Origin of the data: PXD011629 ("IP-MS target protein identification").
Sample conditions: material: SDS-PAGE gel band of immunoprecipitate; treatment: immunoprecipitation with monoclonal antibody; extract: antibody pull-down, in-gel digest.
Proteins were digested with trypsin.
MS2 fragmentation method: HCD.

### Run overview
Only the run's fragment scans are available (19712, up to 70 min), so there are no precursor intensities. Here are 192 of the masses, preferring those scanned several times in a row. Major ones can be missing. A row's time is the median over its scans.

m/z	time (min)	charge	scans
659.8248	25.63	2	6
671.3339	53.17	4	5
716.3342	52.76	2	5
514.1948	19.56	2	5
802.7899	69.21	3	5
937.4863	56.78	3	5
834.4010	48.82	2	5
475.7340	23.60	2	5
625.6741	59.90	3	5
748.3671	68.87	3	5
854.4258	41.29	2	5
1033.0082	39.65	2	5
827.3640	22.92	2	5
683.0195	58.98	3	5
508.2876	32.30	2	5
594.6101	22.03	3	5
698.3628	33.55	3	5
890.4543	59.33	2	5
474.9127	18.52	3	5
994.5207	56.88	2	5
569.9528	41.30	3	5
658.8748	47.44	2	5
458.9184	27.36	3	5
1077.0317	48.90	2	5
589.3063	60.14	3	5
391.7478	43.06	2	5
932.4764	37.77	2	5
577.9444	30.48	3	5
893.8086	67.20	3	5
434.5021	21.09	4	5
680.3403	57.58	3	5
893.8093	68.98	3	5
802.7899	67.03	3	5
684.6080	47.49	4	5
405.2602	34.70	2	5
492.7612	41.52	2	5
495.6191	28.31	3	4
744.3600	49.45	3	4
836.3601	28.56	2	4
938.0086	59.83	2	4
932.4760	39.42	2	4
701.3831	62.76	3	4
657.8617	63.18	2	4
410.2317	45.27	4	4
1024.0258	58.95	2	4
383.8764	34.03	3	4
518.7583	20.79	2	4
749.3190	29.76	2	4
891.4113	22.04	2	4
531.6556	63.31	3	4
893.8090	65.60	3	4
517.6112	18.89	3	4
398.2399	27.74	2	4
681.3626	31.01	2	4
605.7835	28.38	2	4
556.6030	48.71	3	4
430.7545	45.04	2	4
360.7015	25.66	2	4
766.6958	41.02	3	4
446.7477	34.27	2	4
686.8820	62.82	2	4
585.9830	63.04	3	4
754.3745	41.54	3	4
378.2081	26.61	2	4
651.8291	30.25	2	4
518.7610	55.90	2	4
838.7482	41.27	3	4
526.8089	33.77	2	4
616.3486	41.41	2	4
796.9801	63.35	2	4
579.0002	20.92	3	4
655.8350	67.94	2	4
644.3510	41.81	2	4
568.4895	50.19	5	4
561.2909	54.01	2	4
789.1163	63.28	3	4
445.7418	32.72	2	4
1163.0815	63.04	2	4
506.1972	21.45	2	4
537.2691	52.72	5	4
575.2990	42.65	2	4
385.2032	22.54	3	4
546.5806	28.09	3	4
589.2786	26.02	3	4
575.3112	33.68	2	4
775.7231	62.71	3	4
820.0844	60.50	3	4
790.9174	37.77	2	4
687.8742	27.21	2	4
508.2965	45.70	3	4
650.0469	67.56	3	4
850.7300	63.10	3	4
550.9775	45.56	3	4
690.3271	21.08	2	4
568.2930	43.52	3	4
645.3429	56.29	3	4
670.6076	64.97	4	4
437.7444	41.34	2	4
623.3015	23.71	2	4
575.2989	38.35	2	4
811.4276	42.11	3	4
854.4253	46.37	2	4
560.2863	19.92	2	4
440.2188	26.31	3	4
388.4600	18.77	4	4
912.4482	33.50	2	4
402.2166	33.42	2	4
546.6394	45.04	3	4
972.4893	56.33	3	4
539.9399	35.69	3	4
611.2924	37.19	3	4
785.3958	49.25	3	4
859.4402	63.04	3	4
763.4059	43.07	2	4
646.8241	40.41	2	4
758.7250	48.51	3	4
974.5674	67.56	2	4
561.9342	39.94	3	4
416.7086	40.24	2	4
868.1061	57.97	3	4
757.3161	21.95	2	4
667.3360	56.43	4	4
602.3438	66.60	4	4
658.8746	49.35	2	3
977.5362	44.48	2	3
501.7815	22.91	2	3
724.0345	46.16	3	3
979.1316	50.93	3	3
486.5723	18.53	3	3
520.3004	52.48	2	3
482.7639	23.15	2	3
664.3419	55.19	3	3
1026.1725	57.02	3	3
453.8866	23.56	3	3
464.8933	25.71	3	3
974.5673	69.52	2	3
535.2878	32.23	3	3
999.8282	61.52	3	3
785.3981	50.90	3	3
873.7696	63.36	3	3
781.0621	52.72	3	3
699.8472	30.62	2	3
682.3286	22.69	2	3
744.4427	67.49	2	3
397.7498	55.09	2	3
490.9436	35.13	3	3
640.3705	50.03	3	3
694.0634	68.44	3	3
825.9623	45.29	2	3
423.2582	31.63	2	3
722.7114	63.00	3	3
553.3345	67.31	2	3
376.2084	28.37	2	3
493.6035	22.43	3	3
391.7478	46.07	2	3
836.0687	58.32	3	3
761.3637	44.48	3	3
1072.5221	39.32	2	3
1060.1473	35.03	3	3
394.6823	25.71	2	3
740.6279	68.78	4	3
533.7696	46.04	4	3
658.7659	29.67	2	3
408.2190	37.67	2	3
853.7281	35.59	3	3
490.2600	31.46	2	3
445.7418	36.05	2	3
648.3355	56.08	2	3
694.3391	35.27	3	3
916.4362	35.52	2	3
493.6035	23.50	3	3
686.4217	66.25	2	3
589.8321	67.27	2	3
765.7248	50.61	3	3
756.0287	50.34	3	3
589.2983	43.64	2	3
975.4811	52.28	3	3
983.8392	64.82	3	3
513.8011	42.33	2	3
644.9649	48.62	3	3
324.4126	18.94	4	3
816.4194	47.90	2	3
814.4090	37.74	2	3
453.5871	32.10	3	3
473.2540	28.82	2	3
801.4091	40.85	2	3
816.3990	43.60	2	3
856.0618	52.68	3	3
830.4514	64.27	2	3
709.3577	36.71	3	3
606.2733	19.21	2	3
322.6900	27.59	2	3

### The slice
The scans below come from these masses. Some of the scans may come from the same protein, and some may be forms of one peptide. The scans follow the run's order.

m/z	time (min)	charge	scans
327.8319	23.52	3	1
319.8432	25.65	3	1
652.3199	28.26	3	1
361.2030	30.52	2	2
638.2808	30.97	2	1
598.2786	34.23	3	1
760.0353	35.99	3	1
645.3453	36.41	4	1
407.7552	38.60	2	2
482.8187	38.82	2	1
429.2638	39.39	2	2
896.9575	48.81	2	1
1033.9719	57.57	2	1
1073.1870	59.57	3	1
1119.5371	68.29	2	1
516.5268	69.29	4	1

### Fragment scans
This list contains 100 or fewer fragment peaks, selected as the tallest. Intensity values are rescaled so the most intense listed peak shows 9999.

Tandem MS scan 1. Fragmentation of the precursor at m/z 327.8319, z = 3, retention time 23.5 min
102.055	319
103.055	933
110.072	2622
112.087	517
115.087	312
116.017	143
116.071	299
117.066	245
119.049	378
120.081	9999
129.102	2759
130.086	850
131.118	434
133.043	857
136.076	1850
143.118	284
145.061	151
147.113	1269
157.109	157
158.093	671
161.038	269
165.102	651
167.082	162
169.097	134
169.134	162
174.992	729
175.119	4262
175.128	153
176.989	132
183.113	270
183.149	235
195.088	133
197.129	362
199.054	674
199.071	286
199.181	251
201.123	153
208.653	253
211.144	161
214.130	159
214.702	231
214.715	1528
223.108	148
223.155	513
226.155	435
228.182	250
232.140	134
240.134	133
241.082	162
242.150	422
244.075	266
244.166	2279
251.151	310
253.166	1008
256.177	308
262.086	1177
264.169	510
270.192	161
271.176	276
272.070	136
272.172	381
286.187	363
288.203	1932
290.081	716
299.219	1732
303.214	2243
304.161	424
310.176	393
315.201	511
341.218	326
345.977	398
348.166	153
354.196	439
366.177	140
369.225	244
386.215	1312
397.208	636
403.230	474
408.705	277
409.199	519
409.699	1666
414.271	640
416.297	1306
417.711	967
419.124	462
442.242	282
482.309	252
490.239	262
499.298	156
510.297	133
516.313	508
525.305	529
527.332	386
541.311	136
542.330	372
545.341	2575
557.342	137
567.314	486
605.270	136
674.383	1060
Interpreted peaks:
y1 +R	175.119
y2 +K	303.214
y3 +I	416.297
y3++	208.653
y4 +E	545.341
y5 +E	674.383
y6++ +C[+57.0215]	417.711
y1-H2O	157.109
y1-NH3	158.093
y2-NH3	286.187
y4-H2O	527.332
y4-H2O++	264.169
y6-H2O++	408.705
y6-NH3++	409.199
internal C[+57.0215]EE	419.124
immonium E	102.055
immonium R-NH3	112.087
immonium F	120.081
immonium C(cam)	133.043
Candidates, best first:
#1 FC[+57.0215]EEIKR (confidence 0.99)

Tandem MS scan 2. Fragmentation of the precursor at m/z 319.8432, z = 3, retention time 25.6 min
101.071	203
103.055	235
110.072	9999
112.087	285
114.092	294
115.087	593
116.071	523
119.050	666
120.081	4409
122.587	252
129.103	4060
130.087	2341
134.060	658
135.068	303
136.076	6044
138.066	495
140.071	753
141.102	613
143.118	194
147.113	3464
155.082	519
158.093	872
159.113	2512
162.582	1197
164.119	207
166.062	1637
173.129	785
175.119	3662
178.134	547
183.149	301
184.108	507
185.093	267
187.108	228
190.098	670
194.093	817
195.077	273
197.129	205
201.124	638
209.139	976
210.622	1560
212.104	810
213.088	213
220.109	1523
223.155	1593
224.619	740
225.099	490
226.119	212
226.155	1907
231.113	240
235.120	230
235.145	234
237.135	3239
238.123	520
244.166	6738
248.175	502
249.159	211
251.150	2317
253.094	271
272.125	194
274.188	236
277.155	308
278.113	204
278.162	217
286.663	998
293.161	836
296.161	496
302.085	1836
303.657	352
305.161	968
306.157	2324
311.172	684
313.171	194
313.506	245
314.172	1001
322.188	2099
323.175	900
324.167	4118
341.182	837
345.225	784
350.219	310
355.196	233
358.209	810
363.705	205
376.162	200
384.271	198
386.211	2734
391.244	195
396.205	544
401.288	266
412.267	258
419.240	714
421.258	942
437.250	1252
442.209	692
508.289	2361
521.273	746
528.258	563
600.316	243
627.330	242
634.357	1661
Interpreted peaks:
y1 +K	147.113
y2 +P	244.166
y2++	122.587
y3 +N	358.209
y4 +Y	521.273
y5 +L	634.357
y6++ +H	386.211
b2 +SV	187.108
b3 +H	324.167
b4 +L	437.250
b5 +Y	600.316
y1-H2O	129.103
y1-NH3	130.087
y2-H2O	226.155
y3-NH3	341.182
b3-H2O	306.157
b4-H2O	419.240
a2	159.113
precursor-NH3+++	314.172
internal NP-CO	184.108
internal VH-CO	209.139
internal NP	212.104
internal HL-CO	223.155
internal VH	237.135
internal LY-CO	249.159
internal HL	251.150
internal LY	277.155
internal YN	278.113
internal VHL	350.219
internal HLYN	528.258
immonium H	110.072
immonium Y	136.076
Candidates, best first:
#1 SVHLYNPK (confidence 0.99)

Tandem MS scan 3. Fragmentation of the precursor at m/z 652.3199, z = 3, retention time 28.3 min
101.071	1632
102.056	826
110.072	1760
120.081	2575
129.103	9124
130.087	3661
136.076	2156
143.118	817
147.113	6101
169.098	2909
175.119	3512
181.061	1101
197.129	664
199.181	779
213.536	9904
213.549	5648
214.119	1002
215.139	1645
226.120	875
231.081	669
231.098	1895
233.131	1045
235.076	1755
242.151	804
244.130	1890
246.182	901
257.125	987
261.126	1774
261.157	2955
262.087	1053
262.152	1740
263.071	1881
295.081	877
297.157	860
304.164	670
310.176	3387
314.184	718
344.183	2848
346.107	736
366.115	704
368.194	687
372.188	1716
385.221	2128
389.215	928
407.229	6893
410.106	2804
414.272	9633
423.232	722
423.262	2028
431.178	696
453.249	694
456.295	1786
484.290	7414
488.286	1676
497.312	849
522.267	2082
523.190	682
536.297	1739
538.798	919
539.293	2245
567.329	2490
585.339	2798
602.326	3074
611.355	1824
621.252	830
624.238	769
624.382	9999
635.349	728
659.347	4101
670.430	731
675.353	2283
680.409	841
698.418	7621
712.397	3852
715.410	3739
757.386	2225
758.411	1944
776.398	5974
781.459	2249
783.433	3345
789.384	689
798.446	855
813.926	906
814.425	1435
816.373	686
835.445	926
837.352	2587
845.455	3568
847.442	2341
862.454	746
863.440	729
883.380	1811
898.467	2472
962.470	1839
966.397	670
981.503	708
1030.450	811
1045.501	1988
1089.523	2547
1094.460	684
Interpreted peaks: none
Candidates, best first: no peptide assigned

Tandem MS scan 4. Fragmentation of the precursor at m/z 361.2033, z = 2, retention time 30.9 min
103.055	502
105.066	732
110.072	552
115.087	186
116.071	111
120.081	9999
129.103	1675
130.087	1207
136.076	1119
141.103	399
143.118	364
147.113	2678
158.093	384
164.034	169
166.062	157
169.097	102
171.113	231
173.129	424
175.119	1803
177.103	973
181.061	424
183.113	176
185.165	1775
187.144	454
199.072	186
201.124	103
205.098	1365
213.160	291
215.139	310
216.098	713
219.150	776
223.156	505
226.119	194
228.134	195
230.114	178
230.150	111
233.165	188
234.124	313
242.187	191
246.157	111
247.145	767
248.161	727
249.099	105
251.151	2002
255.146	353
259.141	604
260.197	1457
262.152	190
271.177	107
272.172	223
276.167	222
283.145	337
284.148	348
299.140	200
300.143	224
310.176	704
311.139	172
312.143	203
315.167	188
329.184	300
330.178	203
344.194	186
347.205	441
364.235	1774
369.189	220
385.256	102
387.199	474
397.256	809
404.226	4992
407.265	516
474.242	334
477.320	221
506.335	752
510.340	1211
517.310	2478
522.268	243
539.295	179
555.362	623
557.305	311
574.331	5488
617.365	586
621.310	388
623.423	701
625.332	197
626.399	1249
Interpreted peaks:
y1 +R	175.119
y2 +T	276.167
y3 +A	347.205
y4 +G	404.226
y5 +L	517.310
y6 +G	574.331
b2 +FG	205.098
y1-NH3	158.093
y2-NH3	259.141
y3-NH3	330.178
y4-NH3	387.199
y6-NH3	557.305
a2	177.103
internal GL-CO	143.118
internal GL	171.113
internal GLG	228.134
internal GAT	230.114
immonium F	120.081
Candidates, best first:
#1 FGLGATR (confidence 0.99)

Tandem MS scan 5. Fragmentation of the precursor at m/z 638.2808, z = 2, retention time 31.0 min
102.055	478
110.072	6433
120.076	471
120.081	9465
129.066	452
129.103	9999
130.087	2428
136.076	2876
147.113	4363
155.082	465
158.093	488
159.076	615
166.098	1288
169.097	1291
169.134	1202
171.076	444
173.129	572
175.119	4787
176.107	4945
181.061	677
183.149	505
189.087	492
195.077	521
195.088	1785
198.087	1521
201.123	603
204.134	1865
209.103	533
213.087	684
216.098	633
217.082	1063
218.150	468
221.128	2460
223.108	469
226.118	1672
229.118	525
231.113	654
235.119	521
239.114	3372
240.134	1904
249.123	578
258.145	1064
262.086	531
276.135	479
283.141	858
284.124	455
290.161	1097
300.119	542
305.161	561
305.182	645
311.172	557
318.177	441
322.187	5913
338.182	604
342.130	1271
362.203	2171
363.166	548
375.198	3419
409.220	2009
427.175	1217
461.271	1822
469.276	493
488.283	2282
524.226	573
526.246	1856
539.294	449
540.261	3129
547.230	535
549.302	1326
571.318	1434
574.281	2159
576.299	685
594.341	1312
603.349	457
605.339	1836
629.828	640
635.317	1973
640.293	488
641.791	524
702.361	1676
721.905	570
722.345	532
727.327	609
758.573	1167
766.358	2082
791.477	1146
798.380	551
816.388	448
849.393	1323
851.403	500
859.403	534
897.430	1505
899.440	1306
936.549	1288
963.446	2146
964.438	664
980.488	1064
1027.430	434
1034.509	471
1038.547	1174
Interpreted peaks:
y1 +K	147.113
y3 +GN	318.177
y4 +G	375.198
y5 +I	488.283
y6 +M[+15.9949]	635.317
y7 +M	766.358
y9 +NM[+15.9949]	1027.430
b2 +FT	249.123
b3 +N	363.166
y1-H2O	129.103
y1-NH3	130.087
y6-CH4SO	571.318
y7-CH4SO	702.361
y8-CH4SO	849.393
b2-H2O	231.113
a2	221.128
immonium F	120.081
Candidates, best first:
#1 FTNM[+15.9949]MM[+15.9949]IGGNK (confidence 0.90)
Looks chimeric with: HTLSYVDVGTGK [z=2] - y2 204.134, b2 239.114, y3 305.182, y4 362.203, y5 461.271, y6 576.299, b7 816.388, y10 1038.547

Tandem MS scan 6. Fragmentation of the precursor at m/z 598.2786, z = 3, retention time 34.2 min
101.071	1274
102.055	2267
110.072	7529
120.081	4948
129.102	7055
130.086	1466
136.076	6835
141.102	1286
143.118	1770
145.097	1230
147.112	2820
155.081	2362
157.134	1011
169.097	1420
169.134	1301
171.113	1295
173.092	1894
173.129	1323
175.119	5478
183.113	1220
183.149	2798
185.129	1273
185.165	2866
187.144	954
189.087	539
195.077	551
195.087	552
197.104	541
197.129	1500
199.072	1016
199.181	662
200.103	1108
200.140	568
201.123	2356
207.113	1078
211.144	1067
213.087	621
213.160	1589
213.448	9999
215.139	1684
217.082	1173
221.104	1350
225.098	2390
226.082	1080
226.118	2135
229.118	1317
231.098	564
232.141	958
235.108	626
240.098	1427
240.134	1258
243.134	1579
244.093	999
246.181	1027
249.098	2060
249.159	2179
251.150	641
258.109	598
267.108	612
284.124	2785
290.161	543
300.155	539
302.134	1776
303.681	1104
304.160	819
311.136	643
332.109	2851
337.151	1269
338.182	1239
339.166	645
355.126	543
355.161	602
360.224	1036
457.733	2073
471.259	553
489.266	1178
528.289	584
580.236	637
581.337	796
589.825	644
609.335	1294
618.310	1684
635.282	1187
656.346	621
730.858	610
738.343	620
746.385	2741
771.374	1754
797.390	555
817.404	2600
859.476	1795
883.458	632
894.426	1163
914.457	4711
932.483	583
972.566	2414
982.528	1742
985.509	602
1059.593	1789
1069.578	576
Interpreted peaks:
y1 +K	147.112
y2 +V	246.181
y3 +N	360.224
y4 +E	489.266
y5 +E	618.310
y7 +AQ	817.404
y8 +P	914.457
y8++	457.733
b2 +AT	173.092
b3 +E	302.134
y1-H2O	129.102
y1-NH3	130.086
y4-H2O	471.259
b2-H2O	155.081
b3-H2O	284.124
a2	145.097
internal SED	332.109
immonium Q	101.071
immonium E	102.055
immonium F	120.081
Candidates, best first:
#1 ATEVSEDFPAQEENVK (confidence 0.99)

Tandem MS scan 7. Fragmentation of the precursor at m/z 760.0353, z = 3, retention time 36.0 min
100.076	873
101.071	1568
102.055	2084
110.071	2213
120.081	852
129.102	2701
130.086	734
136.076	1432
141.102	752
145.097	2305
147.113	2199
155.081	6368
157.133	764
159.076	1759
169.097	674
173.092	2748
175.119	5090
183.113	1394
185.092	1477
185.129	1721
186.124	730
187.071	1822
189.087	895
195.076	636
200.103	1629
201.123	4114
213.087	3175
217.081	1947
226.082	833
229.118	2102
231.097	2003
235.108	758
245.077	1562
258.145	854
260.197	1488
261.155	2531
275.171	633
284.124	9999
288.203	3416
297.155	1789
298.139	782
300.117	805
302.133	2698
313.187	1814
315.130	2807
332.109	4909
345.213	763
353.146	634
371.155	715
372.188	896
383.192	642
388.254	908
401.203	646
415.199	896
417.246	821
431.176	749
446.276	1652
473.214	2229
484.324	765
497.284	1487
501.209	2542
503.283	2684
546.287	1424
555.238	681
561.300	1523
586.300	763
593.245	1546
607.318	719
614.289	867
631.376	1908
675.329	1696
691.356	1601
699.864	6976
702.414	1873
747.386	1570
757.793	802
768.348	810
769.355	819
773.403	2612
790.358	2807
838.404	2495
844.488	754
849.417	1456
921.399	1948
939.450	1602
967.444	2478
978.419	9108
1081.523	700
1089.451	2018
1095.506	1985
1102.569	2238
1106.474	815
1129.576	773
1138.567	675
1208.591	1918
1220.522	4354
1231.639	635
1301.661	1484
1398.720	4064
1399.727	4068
Interpreted peaks:
y1 +K	147.113
y2 +N	261.155
y4 +LE	503.283
y5 +K	631.376
y7 +NV	844.488
y9 +EE	1102.569
y11 +AQ	1301.661
y12 +P	1398.720
y12++	699.864
y13++ +F	773.403
b2 +AT	173.092
b3 +E	302.133
b4 +V	401.203
y1-H2O	129.102
y1-NH3	130.086
y3-H2O	372.188
y12-NH3++	691.356
b2-H2O	155.081
b3-H2O	284.124
b4-H2O	383.192
a2	145.097
internal PAQ	297.155
internal SED	332.109
internal VSED	431.176
internal PAQEE	555.238
immonium Q	101.071
immonium E	102.055
immonium F	120.081
y12 iso1	1399.727
Candidates, best first:
#1 ATEVSEDFPAQEENVKLENK at M+1 (confidence 0.99)

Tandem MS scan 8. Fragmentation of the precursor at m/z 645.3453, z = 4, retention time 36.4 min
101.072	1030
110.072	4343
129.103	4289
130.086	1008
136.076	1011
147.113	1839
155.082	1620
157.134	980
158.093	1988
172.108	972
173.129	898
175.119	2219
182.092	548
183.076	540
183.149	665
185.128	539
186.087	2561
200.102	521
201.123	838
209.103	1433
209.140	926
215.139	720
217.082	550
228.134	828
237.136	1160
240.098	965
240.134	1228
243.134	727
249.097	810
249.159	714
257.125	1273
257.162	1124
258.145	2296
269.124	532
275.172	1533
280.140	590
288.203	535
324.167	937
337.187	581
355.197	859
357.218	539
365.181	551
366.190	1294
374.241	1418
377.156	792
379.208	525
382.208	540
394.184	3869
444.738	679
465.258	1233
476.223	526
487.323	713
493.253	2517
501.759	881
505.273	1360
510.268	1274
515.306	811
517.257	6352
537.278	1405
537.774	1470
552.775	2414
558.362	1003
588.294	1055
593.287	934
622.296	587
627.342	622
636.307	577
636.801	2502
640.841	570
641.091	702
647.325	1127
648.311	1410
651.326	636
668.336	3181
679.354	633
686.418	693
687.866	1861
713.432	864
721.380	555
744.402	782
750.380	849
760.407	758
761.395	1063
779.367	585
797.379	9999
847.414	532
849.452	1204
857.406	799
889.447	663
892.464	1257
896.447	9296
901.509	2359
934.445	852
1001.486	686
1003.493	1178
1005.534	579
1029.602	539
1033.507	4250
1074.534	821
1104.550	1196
Interpreted peaks:
y1 +K	147.113
y2 +Q	275.172
y3 +V	374.241
y4 +L	487.323
y5 +A	558.362
y6 +Q	686.418
y8 +SQ	901.509
y9 +K	1029.602
y9++	515.306
y12++ +DTE	687.866
y13++ +I	744.402
b2 +QA	200.102
y1-H2O	129.103
y1-NH3	130.086
y2-H2O	257.162
y2-NH3	258.145
y3-NH3	357.218
y12-NH3++	679.354
y16-NH3++	892.464
b2-H2O	182.092
b2-NH3	183.076
b3-H2O	269.124
b4-H2O	382.208
b5-H2O	510.268
b6-H2O	647.325
b6-NH3	648.311
b6-H2O++	324.167
b7-H2O	760.407
b7-NH3	761.395
b8-NH3	889.447
b8-H2O++	444.738
b9-NH3	1003.493
b9-H2O++	501.759
b10-NH3	1074.534
b10-H2O++	537.278
b10-NH3++	537.774
b12-H2O++	651.326
a1	101.072
a2	172.108
precursor-H2O++++	640.841
precursor-NH3++++	641.091
internal IQH	379.208
internal HIQN	493.253
immonium H	110.072
Candidates, best first:
#1 QASIQHIQNAIDTEKSQQALVQK (confidence 0.99)

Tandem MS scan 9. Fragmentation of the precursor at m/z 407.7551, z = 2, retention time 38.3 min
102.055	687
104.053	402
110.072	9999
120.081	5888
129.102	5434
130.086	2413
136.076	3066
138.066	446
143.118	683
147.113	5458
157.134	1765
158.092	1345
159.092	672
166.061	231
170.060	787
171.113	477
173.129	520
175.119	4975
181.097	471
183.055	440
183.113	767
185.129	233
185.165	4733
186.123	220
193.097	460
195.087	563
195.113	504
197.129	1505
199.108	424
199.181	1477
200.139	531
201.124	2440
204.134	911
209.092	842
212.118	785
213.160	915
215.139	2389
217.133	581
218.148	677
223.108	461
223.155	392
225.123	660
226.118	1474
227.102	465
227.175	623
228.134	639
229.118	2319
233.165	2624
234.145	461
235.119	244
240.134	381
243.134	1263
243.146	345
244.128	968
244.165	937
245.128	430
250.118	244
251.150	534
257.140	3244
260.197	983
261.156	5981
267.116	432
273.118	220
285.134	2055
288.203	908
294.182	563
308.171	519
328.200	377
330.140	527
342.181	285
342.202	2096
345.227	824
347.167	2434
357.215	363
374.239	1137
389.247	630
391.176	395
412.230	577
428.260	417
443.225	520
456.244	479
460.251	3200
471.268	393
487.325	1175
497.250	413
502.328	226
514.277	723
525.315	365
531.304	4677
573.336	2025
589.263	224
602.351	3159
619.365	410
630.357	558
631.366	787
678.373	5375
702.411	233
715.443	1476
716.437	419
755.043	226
Interpreted peaks:
y1 +K	147.113
y2 +N	261.156
y3 +I	374.239
y5 +EV	602.351
b2 +VL	213.160
b3 +E	342.202
y1-H2O	129.102
y1-NH3	130.086
y2-H2O	243.146
y2-NH3	244.128
y3-NH3	357.215
a2	185.165
internal EVIN	456.244
immonium E	102.055
Candidates, best first:
#1 VLEVINK (confidence 0.50)
#2 VIEVINK (confidence 0.50)
These differ only by I and L, which have the same mass.

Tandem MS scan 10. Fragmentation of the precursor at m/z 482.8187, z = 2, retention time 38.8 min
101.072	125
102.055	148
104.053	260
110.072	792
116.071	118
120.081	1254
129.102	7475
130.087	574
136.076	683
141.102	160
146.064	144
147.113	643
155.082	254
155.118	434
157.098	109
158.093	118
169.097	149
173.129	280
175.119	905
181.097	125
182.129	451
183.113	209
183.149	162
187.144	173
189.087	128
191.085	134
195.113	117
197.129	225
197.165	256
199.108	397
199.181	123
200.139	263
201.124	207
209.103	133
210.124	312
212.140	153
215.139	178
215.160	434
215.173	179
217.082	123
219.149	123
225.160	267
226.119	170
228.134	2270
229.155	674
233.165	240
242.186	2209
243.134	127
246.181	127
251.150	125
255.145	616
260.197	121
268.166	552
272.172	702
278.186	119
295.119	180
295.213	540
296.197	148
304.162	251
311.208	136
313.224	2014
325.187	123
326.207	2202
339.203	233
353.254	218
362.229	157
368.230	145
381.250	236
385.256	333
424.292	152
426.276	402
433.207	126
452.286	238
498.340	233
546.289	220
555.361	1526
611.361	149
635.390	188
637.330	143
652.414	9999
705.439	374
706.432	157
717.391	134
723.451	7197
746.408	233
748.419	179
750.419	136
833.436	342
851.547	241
Interpreted peaks:
y1 +R	175.119
y2 +P	272.172
y3 +L	385.256
y4 +L	498.340
y6 +PQ	723.451
y6++	362.229
b2 +KL	242.186
y1-NH3	158.093
y2-NH3	255.145
y3-NH3	368.230
y6-NH3	706.432
b2-NH3	225.160
internal LPQ	339.203
internal LPQL	452.286
immonium Q	101.072
Candidates, best first:
#1 KLPQLLPR (confidence 0.85)
#2 another sequence or form (confidence 0.15)

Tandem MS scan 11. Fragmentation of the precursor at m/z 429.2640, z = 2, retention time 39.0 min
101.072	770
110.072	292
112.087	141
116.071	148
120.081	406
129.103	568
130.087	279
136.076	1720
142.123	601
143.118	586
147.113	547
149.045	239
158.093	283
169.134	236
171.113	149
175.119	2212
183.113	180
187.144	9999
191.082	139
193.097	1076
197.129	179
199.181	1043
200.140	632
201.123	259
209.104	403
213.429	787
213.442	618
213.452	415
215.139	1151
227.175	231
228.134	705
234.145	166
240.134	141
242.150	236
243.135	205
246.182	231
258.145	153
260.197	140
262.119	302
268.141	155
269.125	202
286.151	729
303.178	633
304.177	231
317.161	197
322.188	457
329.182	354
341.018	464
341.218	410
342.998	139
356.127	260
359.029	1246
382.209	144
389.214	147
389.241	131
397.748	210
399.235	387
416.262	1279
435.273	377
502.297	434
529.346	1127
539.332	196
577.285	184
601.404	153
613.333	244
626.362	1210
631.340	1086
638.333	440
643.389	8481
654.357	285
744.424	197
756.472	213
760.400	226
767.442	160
Interpreted peaks:
y1 +R	175.119
y2 +Q	303.178
y3 +L	416.262
y4 +L	529.346
y5 +N	643.389
y6 +I	756.472
b2 +TI	215.139
b3 +N	329.182
y1-NH3	158.093
y2-NH3	286.151
y3-NH3	399.235
y5-NH3	626.362
b2-H2O	197.129
a2	187.144
internal LL-CO	199.181
internal IN-CO	200.140
internal LL	227.175
internal IN	228.134
internal LQ	242.150
internal INL	341.218
immonium Q	101.072
immonium R-NH3	112.087
Candidates, best first:
#1 TINLLQR (confidence 0.99)

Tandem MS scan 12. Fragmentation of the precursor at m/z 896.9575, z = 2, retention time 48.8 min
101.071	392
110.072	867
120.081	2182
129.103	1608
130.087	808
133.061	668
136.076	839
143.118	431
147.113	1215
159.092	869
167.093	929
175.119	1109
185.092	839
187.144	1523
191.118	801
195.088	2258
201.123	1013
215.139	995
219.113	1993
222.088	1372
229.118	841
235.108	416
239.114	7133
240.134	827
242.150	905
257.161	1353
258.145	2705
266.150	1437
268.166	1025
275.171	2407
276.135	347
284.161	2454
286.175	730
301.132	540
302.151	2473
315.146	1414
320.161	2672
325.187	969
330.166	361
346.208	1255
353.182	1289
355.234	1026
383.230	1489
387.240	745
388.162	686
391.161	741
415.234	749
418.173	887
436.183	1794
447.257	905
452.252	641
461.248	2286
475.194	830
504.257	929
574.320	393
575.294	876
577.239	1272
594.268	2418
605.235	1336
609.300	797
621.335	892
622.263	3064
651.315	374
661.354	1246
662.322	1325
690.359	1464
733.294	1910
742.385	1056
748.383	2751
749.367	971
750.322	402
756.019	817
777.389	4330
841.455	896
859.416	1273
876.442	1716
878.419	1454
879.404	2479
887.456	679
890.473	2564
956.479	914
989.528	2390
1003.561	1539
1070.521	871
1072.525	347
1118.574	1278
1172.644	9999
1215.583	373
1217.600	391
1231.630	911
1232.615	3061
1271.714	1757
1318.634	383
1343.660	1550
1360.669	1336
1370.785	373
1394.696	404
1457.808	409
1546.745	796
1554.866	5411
Interpreted peaks:
y1 +K	147.113
y2 +Q	275.171
y3 +A	346.208
y5 +LD	574.320
y6 +S	661.354
y7 +S	748.383
y8 +Q	876.442
y9 +L	989.528
y10 +E	1118.574
y11 +N	1232.615
y12 +Q	1360.669
b2 +FA	219.113
b3 +T	320.161
y1-H2O	129.103
y1-NH3	130.087
y2-H2O	257.161
y2-NH3	258.145
y8-NH3	859.416
y11-NH3	1215.583
b3-H2O	302.151
b4-H2O	415.234
a2	191.118
internal ATL-H2O	268.166
internal ATL	286.175
immonium Q	101.071
immonium F	120.081
Candidates, best first:
#1 FATLQNELQSSLDAQK (confidence 0.99)

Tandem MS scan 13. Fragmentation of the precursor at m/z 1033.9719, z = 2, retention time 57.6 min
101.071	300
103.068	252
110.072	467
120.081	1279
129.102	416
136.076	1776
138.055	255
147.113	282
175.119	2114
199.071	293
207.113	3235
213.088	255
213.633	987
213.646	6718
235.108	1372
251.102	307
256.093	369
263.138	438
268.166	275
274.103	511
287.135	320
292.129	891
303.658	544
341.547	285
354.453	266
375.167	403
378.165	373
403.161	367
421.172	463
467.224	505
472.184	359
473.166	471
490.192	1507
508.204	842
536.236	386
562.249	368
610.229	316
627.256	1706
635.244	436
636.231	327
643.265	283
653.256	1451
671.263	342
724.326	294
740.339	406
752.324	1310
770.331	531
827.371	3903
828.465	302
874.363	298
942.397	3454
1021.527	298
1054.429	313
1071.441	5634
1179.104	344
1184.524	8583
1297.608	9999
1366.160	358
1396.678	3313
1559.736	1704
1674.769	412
Interpreted peaks:
y1 +R	175.119
y3 +YE	467.224
y4 +C[+57.0215]	627.256
y5 +I	740.339
y6 +S	827.371
y7 +D	942.397
y8 +E	1071.441
y9 +L	1184.524
y10 +I	1297.608
y11 +V	1396.678
y12 +Y	1559.736
y13 +D	1674.769
b2 +SF	235.108
b3 +G	292.129
b5 +TD	508.204
b6 +Y	671.263
b7 +V	770.331
y2-NH3	287.135
y4-NH3	610.229
b4-H2O	375.167
b5-H2O	490.192
b6-H2O	653.256
b7-H2O	752.324
a2	207.113
internal GTD-H2O	256.093
internal YV	263.138
internal GTD	274.103
internal DYV	378.165
internal FGTD	421.172
immonium F	120.081
immonium Y	136.076
Candidates, best first:
#1 SFGTDYVILEDSIC[+57.0215]YER (confidence 0.99)

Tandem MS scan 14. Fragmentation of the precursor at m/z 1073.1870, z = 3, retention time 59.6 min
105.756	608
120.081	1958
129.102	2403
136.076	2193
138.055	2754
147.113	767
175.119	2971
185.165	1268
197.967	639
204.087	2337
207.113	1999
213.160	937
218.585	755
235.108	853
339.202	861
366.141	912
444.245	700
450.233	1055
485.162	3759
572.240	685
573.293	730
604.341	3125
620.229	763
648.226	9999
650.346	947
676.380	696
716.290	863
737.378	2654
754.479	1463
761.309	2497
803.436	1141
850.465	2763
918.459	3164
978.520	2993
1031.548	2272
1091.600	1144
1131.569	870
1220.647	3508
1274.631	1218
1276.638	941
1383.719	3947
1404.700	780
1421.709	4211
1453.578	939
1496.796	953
Interpreted peaks:
y1 +R	175.119
y6	604.341
y8 +QA	803.436
y9 +D	918.459
y10 +L	1031.548
y12 +NE	1274.631
y13 +F	1421.709
b2 +IV	213.160
b10	1131.569
a2	185.165
immonium F	120.081
immonium Y	136.076
Candidates, best first:
#1 IVEEANKAFEYNM[+15.9949]QIFNELDQAGSTLAR (confidence 0.90)

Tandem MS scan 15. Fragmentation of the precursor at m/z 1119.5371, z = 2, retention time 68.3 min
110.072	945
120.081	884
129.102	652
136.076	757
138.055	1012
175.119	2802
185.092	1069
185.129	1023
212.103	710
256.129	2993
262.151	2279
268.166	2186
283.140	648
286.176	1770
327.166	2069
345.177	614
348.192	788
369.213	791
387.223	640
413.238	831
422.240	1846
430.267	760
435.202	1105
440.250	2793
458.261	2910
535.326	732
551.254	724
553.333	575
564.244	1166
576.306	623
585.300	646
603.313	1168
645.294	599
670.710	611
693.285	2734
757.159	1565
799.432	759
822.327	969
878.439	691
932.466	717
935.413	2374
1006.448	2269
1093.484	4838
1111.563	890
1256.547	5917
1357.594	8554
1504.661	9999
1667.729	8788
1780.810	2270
Interpreted peaks:
y1 +R	175.119
y3 +ME	435.202
y4 +E	564.244
y5 +E	693.285
y6 +E	822.327
y7 +L	935.413
y8 +A	1006.448
y9 +S	1093.484
y10 +Y	1256.547
y11 +T	1357.594
y12 +F	1504.661
y13 +Y	1667.729
y14 +L	1780.810
b2 +LA	185.129
b3 +T	286.176
b4 +T	387.223
b5 +A	458.261
b3-H2O	268.166
b4-H2O	369.213
b5-H2O	440.250
b6-H2O	553.333
a5	430.267
internal ATTA	345.177
internal ALY	348.192
immonium F	120.081
immonium Y	136.076
Candidates, best first:
#1 LATTALYFTYSALEEEMER (confidence 0.99)

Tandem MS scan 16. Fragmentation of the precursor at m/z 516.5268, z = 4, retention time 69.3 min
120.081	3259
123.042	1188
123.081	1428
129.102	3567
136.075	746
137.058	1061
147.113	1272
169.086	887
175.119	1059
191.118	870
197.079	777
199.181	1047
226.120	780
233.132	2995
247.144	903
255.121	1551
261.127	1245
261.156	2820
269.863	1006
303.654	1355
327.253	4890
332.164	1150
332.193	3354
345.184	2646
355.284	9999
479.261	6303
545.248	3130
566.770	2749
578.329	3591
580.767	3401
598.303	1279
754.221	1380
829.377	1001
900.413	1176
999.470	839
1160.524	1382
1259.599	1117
Interpreted peaks:
y1 +K	147.113
y2 +N	261.156
y3 +A	332.193
y4 +F	479.261
y5 +V	578.329
b2 +M[+15.9949]L	261.127
b3 +A	332.164
b9++	545.248
b10 +A	1160.524
b10++	580.767
b11 +V	1259.599
y1-H2O	129.102
a2	233.132
internal VF	247.144
immonium F	120.081
Candidates, best first:
#1 M[+15.9949]LAEDELRDAVLLVFANK (confidence 0.99)

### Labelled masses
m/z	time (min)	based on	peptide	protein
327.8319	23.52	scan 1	FC[+57.0215]EEIKR	DPY19L3
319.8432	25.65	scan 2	SVHLYNPK	DPY19L3
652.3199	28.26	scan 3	unassigned	-
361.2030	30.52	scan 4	FGLGATR	DPY19L3
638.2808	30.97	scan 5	FTNM[+15.9949]MM[+15.9949]IGGNK	MRPS7
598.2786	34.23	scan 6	ATEVSEDFPAQEENVK	DPY19L3
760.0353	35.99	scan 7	ATEVSEDFPAQEENVKLENK at M+1	DPY19L3
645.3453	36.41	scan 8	QASIQHIQNAIDTEKSQQALVQK	ATP5PB
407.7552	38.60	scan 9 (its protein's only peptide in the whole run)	VLEVINK (I or L uncertain)	PLCL1 (rests on one peptide)
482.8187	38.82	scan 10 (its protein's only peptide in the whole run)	KLPQLLPR	rfx5 (rests on one peptide)
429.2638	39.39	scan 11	TINLLQR	DPY19L3
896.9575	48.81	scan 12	FATLQNELQSSLDAQK	XPR1
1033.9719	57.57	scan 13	SFGTDYVILEDSIC[+57.0215]YER	DPY19L3
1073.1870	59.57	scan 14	IVEEANKAFEYNM[+15.9949]QIFNELDQAGSTLAR	HMOX2
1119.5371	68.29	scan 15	LATTALYFTYSALEEEMER	HMOX2
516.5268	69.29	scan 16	M[+15.9949]LAEDELRDAVLLVFANK	ARF1 (or a close relative)

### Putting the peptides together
- Scans 1, 2, 4, 6, 7, 11 and 13: 7 peptides of Protein C-mannosyl-transferase DPY19L3 (DPY19L3, Q6ZPD9, Homo sapiens). These scans cover residues 12-31, 125-131, 382-388, 511-518, 629-645 and 683-689 of its 716 residues.
- Scans 14 and 15: 2 peptides of Heme oxygenase 2 (HMOX2, P30519, Homo sapiens). These scans cover residues 69-87 and 219-246 of its 316 residues.